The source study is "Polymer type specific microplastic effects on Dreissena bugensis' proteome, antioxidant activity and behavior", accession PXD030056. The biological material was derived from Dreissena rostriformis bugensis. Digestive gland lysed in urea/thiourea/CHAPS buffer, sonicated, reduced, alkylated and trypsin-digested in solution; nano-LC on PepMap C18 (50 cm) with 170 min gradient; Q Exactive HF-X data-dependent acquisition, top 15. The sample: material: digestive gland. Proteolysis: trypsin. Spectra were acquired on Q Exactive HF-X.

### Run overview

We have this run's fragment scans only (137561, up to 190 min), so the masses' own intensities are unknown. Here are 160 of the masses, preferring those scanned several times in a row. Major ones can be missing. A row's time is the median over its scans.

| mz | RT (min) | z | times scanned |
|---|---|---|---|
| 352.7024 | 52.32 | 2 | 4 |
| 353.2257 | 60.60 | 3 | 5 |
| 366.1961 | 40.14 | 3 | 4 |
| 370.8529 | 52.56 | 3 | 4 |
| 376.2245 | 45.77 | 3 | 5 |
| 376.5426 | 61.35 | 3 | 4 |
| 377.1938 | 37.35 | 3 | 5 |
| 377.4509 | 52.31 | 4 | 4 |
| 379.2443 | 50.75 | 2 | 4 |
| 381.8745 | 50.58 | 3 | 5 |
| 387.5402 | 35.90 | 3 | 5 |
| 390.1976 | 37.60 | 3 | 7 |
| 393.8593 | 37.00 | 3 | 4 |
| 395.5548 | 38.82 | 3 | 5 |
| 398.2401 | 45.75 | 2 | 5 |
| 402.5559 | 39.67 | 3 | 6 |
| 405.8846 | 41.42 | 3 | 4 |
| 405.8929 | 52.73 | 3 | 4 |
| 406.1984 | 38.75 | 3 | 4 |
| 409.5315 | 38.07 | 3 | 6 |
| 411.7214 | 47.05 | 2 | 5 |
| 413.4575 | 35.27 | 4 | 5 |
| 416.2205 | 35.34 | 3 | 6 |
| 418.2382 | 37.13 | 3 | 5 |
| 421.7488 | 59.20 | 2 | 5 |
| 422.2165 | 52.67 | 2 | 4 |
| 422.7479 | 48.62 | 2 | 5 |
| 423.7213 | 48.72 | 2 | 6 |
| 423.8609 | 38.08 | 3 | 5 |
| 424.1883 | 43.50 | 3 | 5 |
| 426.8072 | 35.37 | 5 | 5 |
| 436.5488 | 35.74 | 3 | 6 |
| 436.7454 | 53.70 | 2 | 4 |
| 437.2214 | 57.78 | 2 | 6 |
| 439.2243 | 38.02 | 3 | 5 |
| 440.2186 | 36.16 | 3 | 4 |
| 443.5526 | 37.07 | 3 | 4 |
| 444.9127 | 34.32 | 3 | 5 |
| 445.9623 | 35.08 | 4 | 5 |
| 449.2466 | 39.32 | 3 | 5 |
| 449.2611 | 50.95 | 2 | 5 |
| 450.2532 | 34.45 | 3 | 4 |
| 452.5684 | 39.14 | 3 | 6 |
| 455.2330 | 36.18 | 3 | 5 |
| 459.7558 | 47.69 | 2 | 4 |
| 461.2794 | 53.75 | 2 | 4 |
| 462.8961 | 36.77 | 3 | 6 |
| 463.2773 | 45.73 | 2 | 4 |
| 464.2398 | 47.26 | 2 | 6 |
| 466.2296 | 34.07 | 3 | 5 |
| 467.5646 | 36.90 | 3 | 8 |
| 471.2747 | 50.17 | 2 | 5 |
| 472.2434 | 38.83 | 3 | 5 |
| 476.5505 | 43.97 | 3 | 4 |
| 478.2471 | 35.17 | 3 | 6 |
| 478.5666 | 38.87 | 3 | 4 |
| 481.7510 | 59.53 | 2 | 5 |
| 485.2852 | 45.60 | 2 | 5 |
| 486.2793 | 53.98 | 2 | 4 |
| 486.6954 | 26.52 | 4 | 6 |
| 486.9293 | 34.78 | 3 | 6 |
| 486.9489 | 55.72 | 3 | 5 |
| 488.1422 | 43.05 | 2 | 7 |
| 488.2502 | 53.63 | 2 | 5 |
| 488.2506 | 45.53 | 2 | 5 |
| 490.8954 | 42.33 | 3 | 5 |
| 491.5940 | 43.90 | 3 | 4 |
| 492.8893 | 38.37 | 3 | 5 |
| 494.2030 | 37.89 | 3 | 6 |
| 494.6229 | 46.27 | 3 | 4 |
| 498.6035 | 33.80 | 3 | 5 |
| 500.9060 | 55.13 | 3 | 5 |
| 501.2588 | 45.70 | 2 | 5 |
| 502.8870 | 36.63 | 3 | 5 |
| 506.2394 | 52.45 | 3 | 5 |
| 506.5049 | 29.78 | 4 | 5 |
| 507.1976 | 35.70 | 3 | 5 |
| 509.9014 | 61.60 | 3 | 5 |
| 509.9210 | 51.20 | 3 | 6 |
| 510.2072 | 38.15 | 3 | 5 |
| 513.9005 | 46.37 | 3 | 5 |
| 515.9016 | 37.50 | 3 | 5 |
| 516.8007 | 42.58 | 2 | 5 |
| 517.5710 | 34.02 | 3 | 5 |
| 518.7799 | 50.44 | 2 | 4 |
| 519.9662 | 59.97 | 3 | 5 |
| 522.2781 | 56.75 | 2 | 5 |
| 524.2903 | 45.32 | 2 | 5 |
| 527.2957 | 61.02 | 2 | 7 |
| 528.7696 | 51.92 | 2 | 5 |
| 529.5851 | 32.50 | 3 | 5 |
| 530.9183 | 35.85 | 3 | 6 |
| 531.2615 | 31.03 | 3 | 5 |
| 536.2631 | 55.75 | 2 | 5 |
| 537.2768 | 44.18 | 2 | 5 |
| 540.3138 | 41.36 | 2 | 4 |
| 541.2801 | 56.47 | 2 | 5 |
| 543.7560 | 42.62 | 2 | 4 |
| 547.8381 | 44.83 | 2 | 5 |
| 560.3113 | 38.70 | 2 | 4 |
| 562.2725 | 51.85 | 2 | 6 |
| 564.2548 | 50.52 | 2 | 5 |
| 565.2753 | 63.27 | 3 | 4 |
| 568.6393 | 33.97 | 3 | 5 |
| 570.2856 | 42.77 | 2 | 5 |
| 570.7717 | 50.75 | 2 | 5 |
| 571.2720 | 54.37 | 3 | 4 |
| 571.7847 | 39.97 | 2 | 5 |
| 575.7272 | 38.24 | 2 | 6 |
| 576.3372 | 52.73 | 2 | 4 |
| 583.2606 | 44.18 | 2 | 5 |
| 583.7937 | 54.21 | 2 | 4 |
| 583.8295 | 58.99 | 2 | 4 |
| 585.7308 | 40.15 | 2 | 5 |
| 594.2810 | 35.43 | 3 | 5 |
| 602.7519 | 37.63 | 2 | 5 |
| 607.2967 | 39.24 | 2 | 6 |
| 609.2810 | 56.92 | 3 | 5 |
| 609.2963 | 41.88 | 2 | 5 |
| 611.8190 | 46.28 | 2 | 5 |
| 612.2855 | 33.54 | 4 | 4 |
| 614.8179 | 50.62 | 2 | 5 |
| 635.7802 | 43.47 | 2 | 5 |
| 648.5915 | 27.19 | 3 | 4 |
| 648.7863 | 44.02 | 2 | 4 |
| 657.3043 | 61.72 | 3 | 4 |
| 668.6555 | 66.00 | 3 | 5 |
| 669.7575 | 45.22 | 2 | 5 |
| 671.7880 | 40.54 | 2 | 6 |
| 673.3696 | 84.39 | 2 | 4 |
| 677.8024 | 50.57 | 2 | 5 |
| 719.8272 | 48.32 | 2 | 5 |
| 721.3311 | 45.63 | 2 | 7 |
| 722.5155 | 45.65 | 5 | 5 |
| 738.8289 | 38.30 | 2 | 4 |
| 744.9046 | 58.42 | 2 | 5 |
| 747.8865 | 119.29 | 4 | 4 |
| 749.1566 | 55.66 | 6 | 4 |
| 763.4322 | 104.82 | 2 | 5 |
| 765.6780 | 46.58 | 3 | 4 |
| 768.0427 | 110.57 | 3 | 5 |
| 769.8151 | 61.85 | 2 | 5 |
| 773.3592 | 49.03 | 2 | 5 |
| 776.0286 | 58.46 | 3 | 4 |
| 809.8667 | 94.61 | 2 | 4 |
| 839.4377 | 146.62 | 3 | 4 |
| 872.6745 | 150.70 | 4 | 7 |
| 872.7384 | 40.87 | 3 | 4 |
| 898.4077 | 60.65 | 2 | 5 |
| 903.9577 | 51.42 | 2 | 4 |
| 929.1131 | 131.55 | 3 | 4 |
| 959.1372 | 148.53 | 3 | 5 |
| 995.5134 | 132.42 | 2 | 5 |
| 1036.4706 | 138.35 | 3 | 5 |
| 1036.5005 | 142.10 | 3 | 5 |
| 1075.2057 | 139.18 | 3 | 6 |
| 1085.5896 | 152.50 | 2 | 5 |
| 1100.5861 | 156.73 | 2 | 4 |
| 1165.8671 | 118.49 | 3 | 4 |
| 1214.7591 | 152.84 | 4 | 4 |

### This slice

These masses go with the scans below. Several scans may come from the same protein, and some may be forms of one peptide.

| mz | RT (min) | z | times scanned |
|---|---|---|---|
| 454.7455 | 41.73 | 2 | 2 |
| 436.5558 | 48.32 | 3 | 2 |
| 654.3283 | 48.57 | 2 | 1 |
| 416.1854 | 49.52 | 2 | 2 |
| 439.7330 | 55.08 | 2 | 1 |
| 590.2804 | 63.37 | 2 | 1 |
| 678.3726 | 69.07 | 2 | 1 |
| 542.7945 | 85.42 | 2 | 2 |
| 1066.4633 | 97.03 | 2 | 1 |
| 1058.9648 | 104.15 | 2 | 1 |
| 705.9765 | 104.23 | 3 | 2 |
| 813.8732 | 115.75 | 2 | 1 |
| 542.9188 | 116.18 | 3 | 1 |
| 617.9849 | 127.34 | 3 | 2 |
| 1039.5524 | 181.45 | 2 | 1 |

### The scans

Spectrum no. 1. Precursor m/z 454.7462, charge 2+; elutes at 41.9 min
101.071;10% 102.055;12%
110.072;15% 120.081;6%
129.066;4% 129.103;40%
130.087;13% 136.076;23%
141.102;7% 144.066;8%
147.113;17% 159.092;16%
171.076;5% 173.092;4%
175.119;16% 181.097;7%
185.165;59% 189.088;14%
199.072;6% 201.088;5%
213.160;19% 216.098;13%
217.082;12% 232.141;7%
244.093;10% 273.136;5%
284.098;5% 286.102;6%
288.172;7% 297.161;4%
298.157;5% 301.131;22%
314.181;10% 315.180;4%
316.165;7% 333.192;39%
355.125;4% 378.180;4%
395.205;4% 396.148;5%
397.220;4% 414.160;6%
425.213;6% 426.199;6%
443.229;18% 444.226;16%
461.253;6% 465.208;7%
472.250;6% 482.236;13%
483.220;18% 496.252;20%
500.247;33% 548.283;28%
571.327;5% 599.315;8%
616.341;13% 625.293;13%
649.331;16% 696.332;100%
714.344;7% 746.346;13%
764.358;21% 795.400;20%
Putative peptide: IVAETYGR, 0.99
Protein: Hcy-binding domain-containing protein (DPMN_160246, A0A9D4INK9, Dreissena polymorpha)
Fragment matches: y6+ = 696.33, a2+ = 185.17, imm(Y) = 136.08, y4+ = 496.25, y7+ = 795.40, b2+ = 213.16, y1+ = 175.12, y5+ = 625.29, imm(E) = 102.06, y2+ = 232.14, y3-NH3+ = 378.18, y3+ = 395.21
Probably mixed in: KANEGVDTSQWK (3+, m/z 454.89): y1+ = 147.11, b3+ = 314.18, y2+ = 333.19, b4+ = 443.23, y3+ = 461.25, b5+ = 500.25, y4+ = 548.28, b6+ = 599.32, y5+ = 649.33, b7+ = 714.34, y6+ = 764.36

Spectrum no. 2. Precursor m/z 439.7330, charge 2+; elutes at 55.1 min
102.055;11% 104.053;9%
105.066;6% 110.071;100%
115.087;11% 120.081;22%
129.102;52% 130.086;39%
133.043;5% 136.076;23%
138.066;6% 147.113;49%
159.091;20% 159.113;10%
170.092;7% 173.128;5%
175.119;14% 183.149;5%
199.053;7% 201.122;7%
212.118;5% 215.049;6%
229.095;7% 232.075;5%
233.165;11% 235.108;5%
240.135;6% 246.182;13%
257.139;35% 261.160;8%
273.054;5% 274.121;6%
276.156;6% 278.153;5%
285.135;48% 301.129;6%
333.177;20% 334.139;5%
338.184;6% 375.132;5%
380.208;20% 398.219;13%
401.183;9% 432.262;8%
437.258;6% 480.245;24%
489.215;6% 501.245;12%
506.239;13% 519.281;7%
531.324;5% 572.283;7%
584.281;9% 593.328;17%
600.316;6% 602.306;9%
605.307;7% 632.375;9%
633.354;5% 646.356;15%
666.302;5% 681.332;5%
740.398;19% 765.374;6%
Putative peptide: HFIFGEK via the M+1 peak, 0.99
Protein: Hcy-binding domain-containing protein (DPMN_160246, A0A9D4INK9, Dreissena polymorpha)
Fragment matches: imm(H) = 110.07, y1-H2O+ = 129.10, y1+ = 147.11, b2+ = 285.14, y1-NH3+ = 130.09, a2+ = 257.14, y4+ = 480.25, imm(F) = 120.08, y3+ = 333.18, b3-H2O+ = 380.21, y6+ = 740.40, y5+ = 593.33, b3+ = 398.22, imm(E) = 102.06, internal-FI-CO = 233.17, b5+ = 602.31, internal-FI = 261.16, y2+ = 276.16, internal-FGE = 334.14

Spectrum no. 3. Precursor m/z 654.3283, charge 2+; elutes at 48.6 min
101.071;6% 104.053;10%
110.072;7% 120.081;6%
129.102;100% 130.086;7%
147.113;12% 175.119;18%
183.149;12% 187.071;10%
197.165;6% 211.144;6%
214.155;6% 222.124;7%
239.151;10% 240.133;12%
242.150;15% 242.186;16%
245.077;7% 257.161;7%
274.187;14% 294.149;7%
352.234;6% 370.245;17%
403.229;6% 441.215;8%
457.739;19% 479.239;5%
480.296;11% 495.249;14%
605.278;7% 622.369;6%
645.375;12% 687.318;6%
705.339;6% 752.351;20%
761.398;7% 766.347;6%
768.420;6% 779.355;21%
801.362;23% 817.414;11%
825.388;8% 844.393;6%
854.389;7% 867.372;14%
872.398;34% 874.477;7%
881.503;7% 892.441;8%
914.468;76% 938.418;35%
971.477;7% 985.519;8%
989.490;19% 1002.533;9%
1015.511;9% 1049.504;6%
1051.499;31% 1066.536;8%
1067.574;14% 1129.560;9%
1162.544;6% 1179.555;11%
Putative peptide: KQIADFAAQC[Carbamidomethyl]R, 0.99
Protein: Hcy-binding domain-containing protein (DPMN_160246, A0A9D4INK9, Dreissena polymorpha)
Fragment matches: y8+ = 938.42, y9+ = 1051.50, y6+ = 752.35, y1+ = 175.12, b3+ = 370.25, y7+ = 867.37, b2-NH3+ = 240.13, y10+ = 1179.56, b2-H2O+ = 239.15, y5+ = 605.28, b2+ = 257.16, b3-H2O+ = 352.23, imm(F) = 120.08, imm(Q) = 101.07

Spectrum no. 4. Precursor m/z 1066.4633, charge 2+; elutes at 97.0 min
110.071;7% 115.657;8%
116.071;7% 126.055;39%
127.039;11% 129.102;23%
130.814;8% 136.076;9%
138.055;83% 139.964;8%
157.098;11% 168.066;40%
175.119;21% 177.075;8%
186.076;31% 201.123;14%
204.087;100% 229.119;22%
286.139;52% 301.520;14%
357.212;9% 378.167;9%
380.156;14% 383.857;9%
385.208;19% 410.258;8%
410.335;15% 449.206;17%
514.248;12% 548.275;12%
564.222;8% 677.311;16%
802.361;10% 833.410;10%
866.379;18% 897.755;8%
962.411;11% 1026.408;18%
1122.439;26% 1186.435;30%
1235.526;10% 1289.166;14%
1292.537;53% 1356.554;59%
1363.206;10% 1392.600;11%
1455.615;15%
Putative peptide: DLGVEYVGLC[Carbamidomethyl]C[Carbamidomethyl]GNSANM[Oxidation]TR, 0.99
Protein: Hcy-binding domain-containing protein (DPMN_160246, A0A9D4INK9, Dreissena polymorpha)
Fragment matches: y12+ = 1356.55, y12-CH4SO+ = 1292.54, b3+ = 286.14, y10+ = 1186.44, y10-CH4SO+ = 1122.44, b2+ = 229.12, y1+ = 175.12, b4+ = 385.21, y8+ = 866.38, y9+ = 1026.41, internal-GVEY = 449.21, b6+ = 677.31, y13+ = 1455.62, a2+ = 201.12, b5+ = 514.25, y9-CH4SO+ = 962.41, b8+ = 833.41, y11-CH4SO+ = 1235.53, a4+ = 357.21, imm(Y) = 136.08

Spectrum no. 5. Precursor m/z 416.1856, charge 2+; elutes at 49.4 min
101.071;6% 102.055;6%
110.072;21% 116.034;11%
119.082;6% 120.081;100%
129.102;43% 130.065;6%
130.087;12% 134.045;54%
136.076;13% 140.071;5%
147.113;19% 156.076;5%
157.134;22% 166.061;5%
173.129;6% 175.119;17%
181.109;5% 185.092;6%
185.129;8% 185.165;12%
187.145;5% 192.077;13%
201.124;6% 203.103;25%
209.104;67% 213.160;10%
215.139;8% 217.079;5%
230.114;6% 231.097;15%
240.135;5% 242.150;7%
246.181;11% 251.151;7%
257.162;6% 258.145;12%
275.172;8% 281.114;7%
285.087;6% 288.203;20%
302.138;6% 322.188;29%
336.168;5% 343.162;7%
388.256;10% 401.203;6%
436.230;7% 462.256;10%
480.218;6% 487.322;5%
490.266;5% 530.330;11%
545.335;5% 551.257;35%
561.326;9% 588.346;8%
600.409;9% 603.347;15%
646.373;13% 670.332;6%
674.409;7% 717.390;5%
Putative peptide: AHIGGDFD, 0.99
Protein: Hcy-binding domain-containing protein (DPMN_160246, A0A9D4INK9, Dreissena polymorpha)
Fragment matches: imm(F) = 120.08, b2+ = 209.10, y1+ = 134.05, b6+ = 551.26, b3+ = 322.19, imm(H) = 110.07, y1-H2O+ = 116.03, internal-IGGD = 343.16, y2+ = 281.11, b5+ = 436.23, a2+ = 181.11

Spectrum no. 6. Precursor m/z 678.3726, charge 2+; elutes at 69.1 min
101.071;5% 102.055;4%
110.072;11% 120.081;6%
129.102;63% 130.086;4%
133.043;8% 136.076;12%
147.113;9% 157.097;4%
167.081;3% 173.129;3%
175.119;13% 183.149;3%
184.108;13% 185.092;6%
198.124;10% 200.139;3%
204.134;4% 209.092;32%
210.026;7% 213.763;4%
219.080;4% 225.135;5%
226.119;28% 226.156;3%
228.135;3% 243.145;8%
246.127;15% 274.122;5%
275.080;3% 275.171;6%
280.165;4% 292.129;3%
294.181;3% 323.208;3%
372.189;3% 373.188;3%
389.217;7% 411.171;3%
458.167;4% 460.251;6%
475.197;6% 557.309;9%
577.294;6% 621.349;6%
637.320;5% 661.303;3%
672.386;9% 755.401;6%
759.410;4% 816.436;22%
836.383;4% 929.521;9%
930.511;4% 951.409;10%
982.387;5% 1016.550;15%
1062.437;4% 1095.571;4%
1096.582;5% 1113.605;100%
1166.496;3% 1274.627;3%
Putative peptide: unidentified

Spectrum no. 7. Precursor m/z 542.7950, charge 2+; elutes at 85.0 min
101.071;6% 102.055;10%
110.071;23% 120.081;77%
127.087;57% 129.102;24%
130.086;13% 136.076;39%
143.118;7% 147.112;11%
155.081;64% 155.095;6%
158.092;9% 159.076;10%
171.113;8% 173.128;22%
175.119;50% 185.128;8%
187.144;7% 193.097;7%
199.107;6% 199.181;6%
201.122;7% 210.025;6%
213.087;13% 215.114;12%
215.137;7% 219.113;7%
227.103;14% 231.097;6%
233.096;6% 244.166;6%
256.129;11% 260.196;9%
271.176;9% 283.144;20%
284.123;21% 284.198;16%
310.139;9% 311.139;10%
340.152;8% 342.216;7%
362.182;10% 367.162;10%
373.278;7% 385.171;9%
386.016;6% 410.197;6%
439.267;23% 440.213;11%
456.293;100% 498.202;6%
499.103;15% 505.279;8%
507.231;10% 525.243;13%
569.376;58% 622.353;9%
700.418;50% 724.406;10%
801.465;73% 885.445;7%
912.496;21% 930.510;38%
Putative peptide: GPETMIPAIR, 0.99
Protein: Hcy-binding domain-containing protein (DPMN_160246, A0A9D4INK9, Dreissena polymorpha)
Fragment matches: y4+ = 456.29, y7+ = 801.47, b2+ = 155.08, y5+ = 569.38, a2+ = 127.09, y1+ = 175.12, y6+ = 700.42, y8+ = 930.51, y4-NH3+ = 439.27, b3+ = 284.12, y8-H2O+ = 912.50, internal-PE = 227.10, internal-ET-H2O = 213.09, a3+ = 256.13, b4-H2O+ = 367.16, imm(E) = 102.06, y1-NH3+ = 158.09, b4+ = 385.17, y2-NH3+ = 271.18, internal-AI = 185.13, y9-H2O++ = 505.28, y3-NH3+ = 342.22, b5-H2O+ = 498.20, internal-ET = 231.10, internal-PE-CO = 199.11, internal-TM = 233.10

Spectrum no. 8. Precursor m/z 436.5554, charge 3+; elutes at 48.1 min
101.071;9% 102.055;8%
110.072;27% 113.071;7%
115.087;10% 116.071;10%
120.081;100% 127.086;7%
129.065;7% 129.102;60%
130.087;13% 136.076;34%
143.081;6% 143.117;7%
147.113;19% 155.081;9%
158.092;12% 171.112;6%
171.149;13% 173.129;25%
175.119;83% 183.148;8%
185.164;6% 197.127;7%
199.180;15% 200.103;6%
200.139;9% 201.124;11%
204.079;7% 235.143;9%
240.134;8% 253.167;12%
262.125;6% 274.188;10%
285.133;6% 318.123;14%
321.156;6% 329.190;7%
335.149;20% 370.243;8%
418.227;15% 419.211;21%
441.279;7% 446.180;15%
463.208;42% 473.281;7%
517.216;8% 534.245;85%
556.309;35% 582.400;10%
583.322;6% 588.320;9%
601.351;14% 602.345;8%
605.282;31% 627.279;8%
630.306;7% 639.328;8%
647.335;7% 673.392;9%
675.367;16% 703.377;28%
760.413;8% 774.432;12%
The same neutral mass as scan 3, at another charge. The peaks in common include that scan's b3+, y1+ and y5+.
Putative peptide: KQIADFAAQC[Carbamidomethyl]R, 0.99
Protein: Hcy-binding domain-containing protein (DPMN_160246, A0A9D4INK9, Dreissena polymorpha)
Fragment matches: b2-H2O++ = 120.08, y4+ = 534.25, y1+ = 175.12, y3+ = 463.21, b5+ = 556.31, y5+ = 605.28, b6+ = 703.38, y2+ = 335.15, y3-NH3+ = 446.18, y2-NH3+ = 318.12, y1-NH3+ = 158.09, internal-AA-CO = 115.09, imm(Q) = 101.07, y4-NH3+ = 517.22, b2-NH3+ = 240.13, b3+ = 370.24, b4+ = 441.28, internal-AA = 143.08, internal-AQ = 200.10

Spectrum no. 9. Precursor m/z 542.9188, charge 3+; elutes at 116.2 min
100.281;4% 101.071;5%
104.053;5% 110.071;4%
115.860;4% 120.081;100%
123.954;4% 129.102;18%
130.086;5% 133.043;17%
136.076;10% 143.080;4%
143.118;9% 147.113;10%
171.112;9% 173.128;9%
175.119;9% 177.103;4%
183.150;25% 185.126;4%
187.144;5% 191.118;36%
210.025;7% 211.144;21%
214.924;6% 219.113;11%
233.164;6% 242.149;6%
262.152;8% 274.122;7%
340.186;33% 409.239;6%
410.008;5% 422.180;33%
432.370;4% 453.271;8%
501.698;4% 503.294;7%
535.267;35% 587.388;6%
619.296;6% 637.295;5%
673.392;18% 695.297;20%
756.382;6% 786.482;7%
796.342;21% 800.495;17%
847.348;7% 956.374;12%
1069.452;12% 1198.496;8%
Putative peptide: AFPLELC[Carbamidomethyl]TC[Carbamidomethyl]LC[Carbamidomethyl]SR, 0.99
Protein: Hcy-binding domain-containing protein (DPMN_160246, A0A9D4INK9, Dreissena polymorpha)
Fragment matches: imm(F) = 120.08, a2+ = 191.12, y4+ = 535.27, y3+ = 422.18, internal-PLE = 340.19, internal-PL-CO = 183.15, internal-PL = 211.14, y6+ = 796.34, y5+ = 695.30, imm(C(cam)) = 133.04, y8+ = 1069.45, y7+ = 956.37, b2+ = 219.11, y1+ = 175.12, y9+ = 1198.50, y2+ = 262.15, internal-PLEL = 453.27, internal-LC[Carbamidomethyl] = 274.12

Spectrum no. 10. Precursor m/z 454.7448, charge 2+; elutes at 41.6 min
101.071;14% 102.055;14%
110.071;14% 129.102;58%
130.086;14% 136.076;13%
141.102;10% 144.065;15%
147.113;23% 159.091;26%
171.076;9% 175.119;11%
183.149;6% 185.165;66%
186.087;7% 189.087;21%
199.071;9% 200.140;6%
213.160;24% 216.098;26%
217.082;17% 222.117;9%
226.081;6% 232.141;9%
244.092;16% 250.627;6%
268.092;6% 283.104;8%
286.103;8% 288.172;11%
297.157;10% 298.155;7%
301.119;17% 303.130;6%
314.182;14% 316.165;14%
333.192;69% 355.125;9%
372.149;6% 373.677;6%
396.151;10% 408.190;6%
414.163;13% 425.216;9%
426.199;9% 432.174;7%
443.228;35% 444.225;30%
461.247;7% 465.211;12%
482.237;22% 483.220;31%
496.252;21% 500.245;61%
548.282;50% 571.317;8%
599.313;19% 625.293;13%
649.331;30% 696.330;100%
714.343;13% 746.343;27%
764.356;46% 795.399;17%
Same precursor as scan 1 and at about the same time. Recurring here: scan 1's b2+, y1+, y2+, y4+, y5+, y6+ and y7+.
Putative peptide: IVAETYGR, 0.99
Protein: Hcy-binding domain-containing protein (DPMN_160246, A0A9D4INK9, Dreissena polymorpha)
Fragment matches: y6+ = 696.33, a2+ = 185.17, b2+ = 213.16, y4+ = 496.25, y7+ = 795.40, imm(E) = 102.06, imm(Y) = 136.08, y5+ = 625.29, y1+ = 175.12, y2+ = 232.14
Probably mixed in: KANEGVDTSQWK (3+, m/z 454.89): y1+ = 147.11, b2+ = 200.14, b3+ = 314.18, y2+ = 333.19, b4+ = 443.23, y3+ = 461.25, b5+ = 500.25, y4+ = 548.28, b6+ = 599.31, y5+ = 649.33, b7+ = 714.34, y6+ = 764.36

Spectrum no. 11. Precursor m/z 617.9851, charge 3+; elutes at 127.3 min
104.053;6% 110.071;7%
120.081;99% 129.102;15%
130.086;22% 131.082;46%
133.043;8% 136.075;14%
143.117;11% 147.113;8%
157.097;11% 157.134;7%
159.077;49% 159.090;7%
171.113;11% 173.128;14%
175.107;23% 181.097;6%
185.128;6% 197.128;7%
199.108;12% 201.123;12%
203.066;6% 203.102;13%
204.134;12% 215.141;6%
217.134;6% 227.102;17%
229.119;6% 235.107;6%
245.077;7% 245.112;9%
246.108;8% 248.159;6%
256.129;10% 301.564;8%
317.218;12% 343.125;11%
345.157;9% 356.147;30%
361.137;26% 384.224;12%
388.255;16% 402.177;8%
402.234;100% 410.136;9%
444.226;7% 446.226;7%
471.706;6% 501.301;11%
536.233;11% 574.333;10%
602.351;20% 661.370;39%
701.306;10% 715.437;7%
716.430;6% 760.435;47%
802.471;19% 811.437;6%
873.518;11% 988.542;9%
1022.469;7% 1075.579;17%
Putative peptide: TTPEEPTFFSLTVPGTK, 0.99
Protein: Hcy-binding domain-containing protein (DPMN_160246, A0A9D4INK9, Dreissena polymorpha)
Fragment matches: y4+ = 402.23, imm(F) = 120.08, internal-PEE = 356.15, a2+ = 175.11, y1-NH3+ = 130.09, y6+ = 602.35, y8+ = 802.47, y1-H2O+ = 129.10, b2+ = 203.10, y4-H2O+ = 384.22, y5+ = 501.30, internal-PGT = 256.13, y1+ = 147.11, y7+ = 715.44, y2+ = 248.16

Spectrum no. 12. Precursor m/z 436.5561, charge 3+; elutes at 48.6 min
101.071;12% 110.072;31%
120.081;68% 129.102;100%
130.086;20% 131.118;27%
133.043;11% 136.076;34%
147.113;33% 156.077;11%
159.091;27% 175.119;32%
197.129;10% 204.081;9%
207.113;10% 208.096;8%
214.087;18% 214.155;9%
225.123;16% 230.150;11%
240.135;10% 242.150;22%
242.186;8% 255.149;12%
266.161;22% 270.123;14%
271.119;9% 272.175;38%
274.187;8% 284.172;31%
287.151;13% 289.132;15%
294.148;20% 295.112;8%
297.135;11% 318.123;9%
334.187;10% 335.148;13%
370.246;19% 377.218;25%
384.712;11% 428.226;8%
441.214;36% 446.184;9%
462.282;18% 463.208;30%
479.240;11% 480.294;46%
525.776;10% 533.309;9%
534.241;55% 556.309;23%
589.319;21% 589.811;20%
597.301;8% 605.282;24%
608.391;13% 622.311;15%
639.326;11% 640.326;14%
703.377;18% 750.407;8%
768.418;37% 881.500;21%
Same precursor as scan 8. Shared peaks include scan 8's b3+, b5+, b6+, y1+, y2+, y3+, y4+ and y5+.
Putative peptide: KQIADFAAQC[Carbamidomethyl]R, 0.99
Protein: Hcy-binding domain-containing protein (DPMN_160246, A0A9D4INK9, Dreissena polymorpha)
Fragment matches: b2-H2O++ = 120.08, y4+ = 534.24, y1+ = 175.12, y3+ = 463.21, y5+ = 605.28, b5+ = 556.31, b3+ = 370.25, b6+ = 703.38, y2+ = 335.15, imm(Q) = 101.07, imm(C(cam)) = 133.04, b2-NH3+ = 240.14, y3-NH3+ = 446.18, y2-NH3+ = 318.12
Probably mixed in: IQWIC[Carbamidomethyl]KPVHK (3+, m/z 436.91): y1+ = 147.11, b2+ = 242.15, y2+ = 284.17, b3+ = 428.23, y4+ = 480.29, y5+ = 608.39, y6+ = 768.42, y7+ = 881.50

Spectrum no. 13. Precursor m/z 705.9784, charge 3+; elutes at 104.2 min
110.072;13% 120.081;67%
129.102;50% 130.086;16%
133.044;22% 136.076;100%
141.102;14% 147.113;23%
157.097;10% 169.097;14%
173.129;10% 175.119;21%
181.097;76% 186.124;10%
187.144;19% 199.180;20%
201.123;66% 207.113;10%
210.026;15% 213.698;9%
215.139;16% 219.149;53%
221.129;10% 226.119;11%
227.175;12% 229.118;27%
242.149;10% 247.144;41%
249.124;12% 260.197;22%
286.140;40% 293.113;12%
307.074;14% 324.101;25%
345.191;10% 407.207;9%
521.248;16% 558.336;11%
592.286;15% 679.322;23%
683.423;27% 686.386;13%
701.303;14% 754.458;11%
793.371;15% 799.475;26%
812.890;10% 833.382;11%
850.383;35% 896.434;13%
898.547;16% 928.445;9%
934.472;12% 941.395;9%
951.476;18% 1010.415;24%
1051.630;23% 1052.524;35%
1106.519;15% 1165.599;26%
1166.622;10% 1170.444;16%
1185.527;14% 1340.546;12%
Relative to scan 4, the neutral mass is about 16.00 Da lighter. Recurring here: scan 4's b2+, b3+ and y1+. Moved by the same mass: scan 4's y8+ to 850.38, y9+ to 1010.42, y10+ to 1170.44, y12+ to 1340.55.
Putative peptide: DLGVEYVGLC[Carbamidomethyl]C[Carbamidomethyl]GNSANMTR, 0.99
Protein: Hcy-binding domain-containing protein (DPMN_160246, A0A9D4INK9, Dreissena polymorpha)
Fragment matches: imm(Y) = 136.08, a2+ = 201.12, b3+ = 286.14, y8+ = 850.38, b2+ = 229.12, y9+ = 1010.42, y6+ = 679.32, imm(C(cam)) = 133.04, y1+ = 175.12, y10+ = 1170.44, y4+ = 521.25, y5+ = 592.29, b10+ = 1106.52, y12+ = 1340.55, y3+ = 407.21

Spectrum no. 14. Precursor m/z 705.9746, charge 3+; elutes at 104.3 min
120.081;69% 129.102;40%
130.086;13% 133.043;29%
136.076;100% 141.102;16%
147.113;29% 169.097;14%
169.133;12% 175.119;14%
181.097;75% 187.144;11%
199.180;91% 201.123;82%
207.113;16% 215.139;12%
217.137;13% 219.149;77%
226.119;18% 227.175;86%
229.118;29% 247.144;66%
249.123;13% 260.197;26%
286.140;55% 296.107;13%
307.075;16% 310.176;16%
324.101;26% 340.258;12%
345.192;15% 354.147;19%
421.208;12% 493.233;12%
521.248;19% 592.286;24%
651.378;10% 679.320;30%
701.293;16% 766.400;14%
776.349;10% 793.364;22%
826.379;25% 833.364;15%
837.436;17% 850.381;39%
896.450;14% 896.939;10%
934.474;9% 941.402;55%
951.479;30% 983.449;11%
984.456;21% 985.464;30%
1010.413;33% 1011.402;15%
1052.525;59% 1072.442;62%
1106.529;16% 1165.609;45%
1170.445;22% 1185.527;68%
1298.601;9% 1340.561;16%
The same precursor as scan 13 and at about the same time. The peaks in common include scan 13's y1+, y4+, y5+, y6+, y8+, y9+, y10+ and y12+.
Putative peptide: DLGVEYVGLC[Carbamidomethyl]C[Carbamidomethyl]GNSANMTR, 0.90
Protein: Hcy-binding domain-containing protein (DPMN_160246, A0A9D4INK9, Dreissena polymorpha)
Fragment matches: imm(Y) = 136.08, a2+ = 201.12, b3+ = 286.14, y8+ = 850.38, y9+ = 1010.41, y6+ = 679.32, imm(C(cam)) = 133.04, b2+ = 229.12, y5+ = 592.29, y10+ = 1170.45, y7+ = 793.36, y4+ = 521.25, b10+ = 1106.53, y12+ = 1340.56, y8-NH3+ = 833.36, y1+ = 175.12
Probably mixed in: FVITNADEYVLK (2+, m/z 706.38): y1+ = 147.11, b2+ = 247.14, y2+ = 260.20, y6+ = 766.40, y7+ = 837.44, y8+ = 951.48, y9+ = 1052.53, y10+ = 1165.61

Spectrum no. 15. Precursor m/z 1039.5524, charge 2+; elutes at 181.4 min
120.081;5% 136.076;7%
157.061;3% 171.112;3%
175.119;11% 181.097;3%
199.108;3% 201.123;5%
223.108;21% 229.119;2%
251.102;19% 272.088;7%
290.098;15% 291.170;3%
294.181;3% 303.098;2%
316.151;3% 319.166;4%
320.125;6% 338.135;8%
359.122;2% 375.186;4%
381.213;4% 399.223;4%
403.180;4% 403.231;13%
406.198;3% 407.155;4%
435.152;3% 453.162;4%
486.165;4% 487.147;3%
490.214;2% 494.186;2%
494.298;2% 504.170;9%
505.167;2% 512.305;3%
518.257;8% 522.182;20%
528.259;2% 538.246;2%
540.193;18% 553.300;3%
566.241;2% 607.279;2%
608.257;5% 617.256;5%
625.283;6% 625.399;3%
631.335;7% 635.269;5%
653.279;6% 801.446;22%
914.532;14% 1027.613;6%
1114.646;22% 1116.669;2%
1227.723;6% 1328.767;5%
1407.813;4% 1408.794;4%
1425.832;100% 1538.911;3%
Putative peptide: SYSSDIPTLSLLGLLDLDR, 0.99
Protein: Amine oxidase (DPMN_035667, A0A9D4MA34, Dreissena polymorpha)
Fragment matches: y13+ = 1425.83, y10+ = 1114.65, y7+ = 801.45, a2+ = 223.11, b5-H2O+ = 522.18, b2+ = 251.10, b5+ = 540.19, internal-SSD = 290.10, y8+ = 914.53, y3+ = 403.23, y1+ = 175.12, y4+ = 518.26, b3+ = 338.14, imm(Y) = 136.08, internal-SSD-H2O = 272.09, y5+ = 631.34, y11+ = 1227.72, y9+ = 1027.61, b3-H2O+ = 320.13, b6+ = 653.28, a6+ = 625.28, b6-H2O+ = 635.27, internal-LS = 201.12, y12+ = 1328.77, internal-YSSD = 453.16, internal-PTLS = 399.22, b4-H2O+ = 407.16, internal-SSDI = 403.18, y13-NH3+ = 1408.79, y13-H2O+ = 1407.81, internal-LG = 171.11, y14+ = 1538.91, internal-PT = 199.11, internal-SDI = 316.15, internal-PT-H2O = 181.10, internal-PTLSL = 512.31, internal-DI = 229.12

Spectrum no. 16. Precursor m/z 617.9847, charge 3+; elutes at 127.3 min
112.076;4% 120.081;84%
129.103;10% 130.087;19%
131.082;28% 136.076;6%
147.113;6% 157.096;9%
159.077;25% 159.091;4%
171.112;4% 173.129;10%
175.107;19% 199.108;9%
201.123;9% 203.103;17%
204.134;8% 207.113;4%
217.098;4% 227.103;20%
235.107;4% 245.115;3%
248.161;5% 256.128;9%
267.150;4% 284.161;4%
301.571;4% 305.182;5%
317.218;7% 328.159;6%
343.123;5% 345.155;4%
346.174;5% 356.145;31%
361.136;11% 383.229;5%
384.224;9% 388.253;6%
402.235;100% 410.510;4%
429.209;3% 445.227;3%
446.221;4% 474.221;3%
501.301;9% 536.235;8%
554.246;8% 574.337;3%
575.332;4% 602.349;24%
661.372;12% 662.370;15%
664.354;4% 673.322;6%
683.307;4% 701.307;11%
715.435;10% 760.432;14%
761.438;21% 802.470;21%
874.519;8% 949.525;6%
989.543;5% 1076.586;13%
Same precursor as scan 11 and at about the same time. The peaks in common include that scan's b2+, y1+, y2+, y4+, y5+, y6+, y7+ and y8+.
Putative peptide: TTPEEPTFFSLTVPGTK, 0.99
Protein: Hcy-binding domain-containing protein (DPMN_160246, A0A9D4INK9, Dreissena polymorpha)
Fragment matches: y4+ = 402.24, imm(F) = 120.08, internal-PEE = 356.15, internal-GT-CO = 131.08, internal-GT = 159.08, y6+ = 602.35, y8+ = 802.47, internal-PE = 227.10, y1-NH3+ = 130.09, a2+ = 175.11, b2+ = 203.10, internal-SL-CO = 173.13, y1-H2O+ = 129.10, y7+ = 715.44, y5+ = 501.30, internal-TP = 199.11, internal-PGT = 256.13, internal-SL = 201.12, y4-H2O+ = 384.22, internal-PEEPT = 554.25, y1+ = 147.11, y9+ = 949.53, y2+ = 248.16, y3+ = 305.18, internal-PTF = 346.17, internal-FS-CO = 207.11, internal-FS-H2O = 217.10, internal-TP-CO = 171.11, internal-FS = 235.11

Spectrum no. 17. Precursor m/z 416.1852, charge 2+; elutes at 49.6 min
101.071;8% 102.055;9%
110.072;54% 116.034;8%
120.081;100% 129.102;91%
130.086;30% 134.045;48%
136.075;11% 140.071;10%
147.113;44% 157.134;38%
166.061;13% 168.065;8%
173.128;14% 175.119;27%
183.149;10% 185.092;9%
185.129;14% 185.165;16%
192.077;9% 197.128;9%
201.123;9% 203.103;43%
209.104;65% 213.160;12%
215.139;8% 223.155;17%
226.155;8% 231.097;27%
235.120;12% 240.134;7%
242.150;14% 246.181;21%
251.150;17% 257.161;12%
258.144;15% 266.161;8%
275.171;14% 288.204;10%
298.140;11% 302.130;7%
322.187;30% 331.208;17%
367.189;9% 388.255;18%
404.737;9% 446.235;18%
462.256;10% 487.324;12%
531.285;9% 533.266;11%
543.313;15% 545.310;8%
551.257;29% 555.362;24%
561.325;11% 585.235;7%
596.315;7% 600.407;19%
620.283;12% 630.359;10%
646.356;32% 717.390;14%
Same precursor as scan 5 and at about the same time. Recurring here: that scan's b2+, b3+, b6+ and y1+.
Putative peptide: AHIGGDFD, 0.85
Protein: Hcy-binding domain-containing protein (DPMN_160246, A0A9D4INK9, Dreissena polymorpha)
Fragment matches: imm(F) = 120.08, b2+ = 209.10, imm(H) = 110.07, y1+ = 134.05, b3+ = 322.19, b6+ = 551.26, y1-H2O+ = 116.03

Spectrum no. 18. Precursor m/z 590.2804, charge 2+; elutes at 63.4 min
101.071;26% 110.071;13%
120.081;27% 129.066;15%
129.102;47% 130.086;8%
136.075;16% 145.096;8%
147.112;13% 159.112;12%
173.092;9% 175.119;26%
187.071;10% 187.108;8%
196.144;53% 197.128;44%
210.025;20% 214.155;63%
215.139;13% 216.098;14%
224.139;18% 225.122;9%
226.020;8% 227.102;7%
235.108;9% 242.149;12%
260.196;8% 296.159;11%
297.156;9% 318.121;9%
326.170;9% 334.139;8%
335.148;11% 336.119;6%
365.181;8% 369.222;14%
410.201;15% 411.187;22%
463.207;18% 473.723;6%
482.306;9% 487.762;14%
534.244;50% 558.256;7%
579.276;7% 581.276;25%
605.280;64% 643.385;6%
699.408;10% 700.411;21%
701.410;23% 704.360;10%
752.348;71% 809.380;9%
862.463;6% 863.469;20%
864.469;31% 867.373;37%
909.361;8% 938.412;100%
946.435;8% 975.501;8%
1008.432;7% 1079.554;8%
Compared with scan 3, this peptide measures about 128.10 Da lighter. The peaks in common include scan 3's y1+, y5+, y6+, y7+ and y8+. Moved by the same mass: scan 3's b3+ to 242.15 (b2+ here).
Putative peptide: QIADFAAQC[Carbamidomethyl]R, 0.99
Protein: Hcy-binding domain-containing protein (DPMN_160246, A0A9D4INK9, Dreissena polymorpha)
Fragment matches: y8+ = 938.41, y6+ = 752.35, y5+ = 605.28, a2+ = 214.16, y4+ = 534.24, y7+ = 867.37, imm(F) = 120.08, a1+ = 101.07, y1+ = 175.12, precursor-H2O++ = 581.28, b4-NH3+ = 411.19, b2-H2O+ = 224.14, y3+ = 463.21, b4-H2O+ = 410.20, b2+ = 242.15, b3-NH3+ = 296.16, y2+ = 335.15, internal-AD = 187.07, b2-NH3+ = 225.12, y2-NH3+ = 318.12, internal-ADF = 334.14, b5-NH3+ = 558.26

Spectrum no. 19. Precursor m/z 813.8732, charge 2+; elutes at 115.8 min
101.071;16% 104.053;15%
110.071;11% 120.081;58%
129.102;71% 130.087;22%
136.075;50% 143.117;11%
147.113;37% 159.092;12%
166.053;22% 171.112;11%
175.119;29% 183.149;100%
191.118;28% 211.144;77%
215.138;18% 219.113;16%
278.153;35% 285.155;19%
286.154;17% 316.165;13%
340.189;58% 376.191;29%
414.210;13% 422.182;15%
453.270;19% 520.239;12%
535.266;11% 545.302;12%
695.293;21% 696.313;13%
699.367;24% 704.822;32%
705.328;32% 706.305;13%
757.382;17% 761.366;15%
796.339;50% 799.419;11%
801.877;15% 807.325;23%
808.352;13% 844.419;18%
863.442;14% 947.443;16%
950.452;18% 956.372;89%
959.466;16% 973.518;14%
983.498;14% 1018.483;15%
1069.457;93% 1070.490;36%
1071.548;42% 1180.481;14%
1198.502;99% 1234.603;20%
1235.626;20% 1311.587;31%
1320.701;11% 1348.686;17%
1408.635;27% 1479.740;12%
The same neutral mass as scan 9, at another charge and at about the same time. Shared peaks include that scan's y1+, y3+, y4+, y5+, y6+, y7+, y8+ and y9+.
Putative peptide: AFPLELC[Carbamidomethyl]TC[Carbamidomethyl]LC[Carbamidomethyl]SR, 0.99
Protein: Hcy-binding domain-containing protein (DPMN_160246, A0A9D4INK9, Dreissena polymorpha)
Fragment matches: y9+ = 1198.50, y8+ = 1069.46, y7+ = 956.37, imm(F) = 120.08, y6+ = 796.34, y11++ isotope = 705.33, y11++ = 704.82, y10+ = 1311.59, y1+ = 175.12, a2+ = 191.12, y11+ = 1408.64, y5+ = 695.29, internal-PLEL = 453.27, b2+ = 219.11, y3+ = 422.18, y9-H2O+ = 1180.48, y11-NH3++ = 696.31, b3+ = 316.17, y4+ = 535.27

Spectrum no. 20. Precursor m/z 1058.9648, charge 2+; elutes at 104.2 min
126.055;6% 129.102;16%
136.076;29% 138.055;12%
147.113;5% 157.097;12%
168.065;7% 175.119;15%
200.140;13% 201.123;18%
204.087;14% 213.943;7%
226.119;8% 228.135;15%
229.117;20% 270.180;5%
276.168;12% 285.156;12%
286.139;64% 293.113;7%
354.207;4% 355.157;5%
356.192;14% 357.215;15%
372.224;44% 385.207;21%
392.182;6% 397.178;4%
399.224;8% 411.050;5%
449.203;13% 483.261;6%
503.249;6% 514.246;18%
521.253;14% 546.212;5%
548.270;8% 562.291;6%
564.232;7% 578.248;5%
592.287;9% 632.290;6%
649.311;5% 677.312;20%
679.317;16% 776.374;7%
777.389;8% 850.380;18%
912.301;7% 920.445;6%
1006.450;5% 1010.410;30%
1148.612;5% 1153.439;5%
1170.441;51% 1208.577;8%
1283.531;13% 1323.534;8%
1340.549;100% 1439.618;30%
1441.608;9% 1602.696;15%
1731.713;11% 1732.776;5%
Putative peptide: DLGVEYVGLC[Carbamidomethyl]C[Carbamidomethyl]GNSANMTR via the M+1 peak, 0.99
Protein: Hcy-binding domain-containing protein (DPMN_160246, A0A9D4INK9, Dreissena polymorpha)
Fragment matches: y12+ = 1340.55, b3+ = 286.14, y10+ = 1170.44, y13+ = 1439.62, y9+ = 1010.41, imm(Y) = 136.08, b4+ = 385.21, b2+ = 229.12, b6+ = 677.31, b5+ = 514.25, y8+ = 850.38, a2+ = 201.12, y6+ = 679.32, internal-GV-CO = 129.10, y1+ = 175.12, y14+ = 1602.70, y4+ = 521.25, y11+ = 1283.53, internal-GVEY = 449.20, internal-GV = 157.10, y2+ = 276.17, y15+ = 1731.71, y5+ = 592.29, y12-NH3+ = 1323.53, internal-LGVE = 399.22, b7+ = 776.37, internal-EY = 293.11, internal-VEY = 392.18, internal-LGV = 270.18

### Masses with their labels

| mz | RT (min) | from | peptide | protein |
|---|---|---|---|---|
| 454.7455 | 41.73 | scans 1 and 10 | IVAETYGR | Hcy-binding domain-containing protein (A0A9D4INK9) |
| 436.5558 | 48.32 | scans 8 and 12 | KQIADFAAQC[Carbamidomethyl]R | Hcy-binding domain-containing protein (A0A9D4INK9) |
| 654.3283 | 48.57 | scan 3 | KQIADFAAQC[Carbamidomethyl]R | Hcy-binding domain-containing protein (A0A9D4INK9) |
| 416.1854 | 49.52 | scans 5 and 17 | AHIGGDFD | Hcy-binding domain-containing protein (A0A9D4INK9) |
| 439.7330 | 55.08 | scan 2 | HFIFGEK via the M+1 peak | Hcy-binding domain-containing protein (A0A9D4INK9) |
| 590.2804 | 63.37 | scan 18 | QIADFAAQC[Carbamidomethyl]R | Hcy-binding domain-containing protein (A0A9D4INK9) |
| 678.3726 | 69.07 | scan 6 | unknown | - |
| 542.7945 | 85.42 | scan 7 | GPETMIPAIR | Hcy-binding domain-containing protein (A0A9D4INK9) |
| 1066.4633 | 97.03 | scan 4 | DLGVEYVGLC[Carbamidomethyl]C[Carbamidomethyl]GNSANM[Oxidation]TR | Hcy-binding domain-containing protein (A0A9D4INK9) |
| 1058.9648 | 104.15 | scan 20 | DLGVEYVGLC[Carbamidomethyl]C[Carbamidomethyl]GNSANMTR via the M+1 peak | Hcy-binding domain-containing protein (A0A9D4INK9) |
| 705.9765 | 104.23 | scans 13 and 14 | DLGVEYVGLC[Carbamidomethyl]C[Carbamidomethyl]GNSANMTR | Hcy-binding domain-containing protein (A0A9D4INK9) |
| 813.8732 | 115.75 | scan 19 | AFPLELC[Carbamidomethyl]TC[Carbamidomethyl]LC[Carbamidomethyl]SR | Hcy-binding domain-containing protein (A0A9D4INK9) |
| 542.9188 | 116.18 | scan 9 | AFPLELC[Carbamidomethyl]TC[Carbamidomethyl]LC[Carbamidomethyl]SR | Hcy-binding domain-containing protein (A0A9D4INK9) |
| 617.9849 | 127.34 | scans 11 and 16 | TTPEEPTFFSLTVPGTK | Hcy-binding domain-containing protein (A0A9D4INK9) |
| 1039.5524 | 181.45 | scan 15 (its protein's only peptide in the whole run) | SYSSDIPTLSLLGLLDLDR | Amine oxidase (A0A9D4MA34) (rests on one peptide) |

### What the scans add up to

- Scans 1, 2, 3, 4, 5, 7, 8, 9, 10, 11, 12, 13, 14, 16, 17, 18, 19 and 20: 9 peptides of Hcy-binding domain-containing protein (DPMN_160246, A0A9D4INK9, Dreissena polymorpha). These scans cover residues 215-224, 243-259, 262-312, 326-332 and 345-352 of its 352 residues.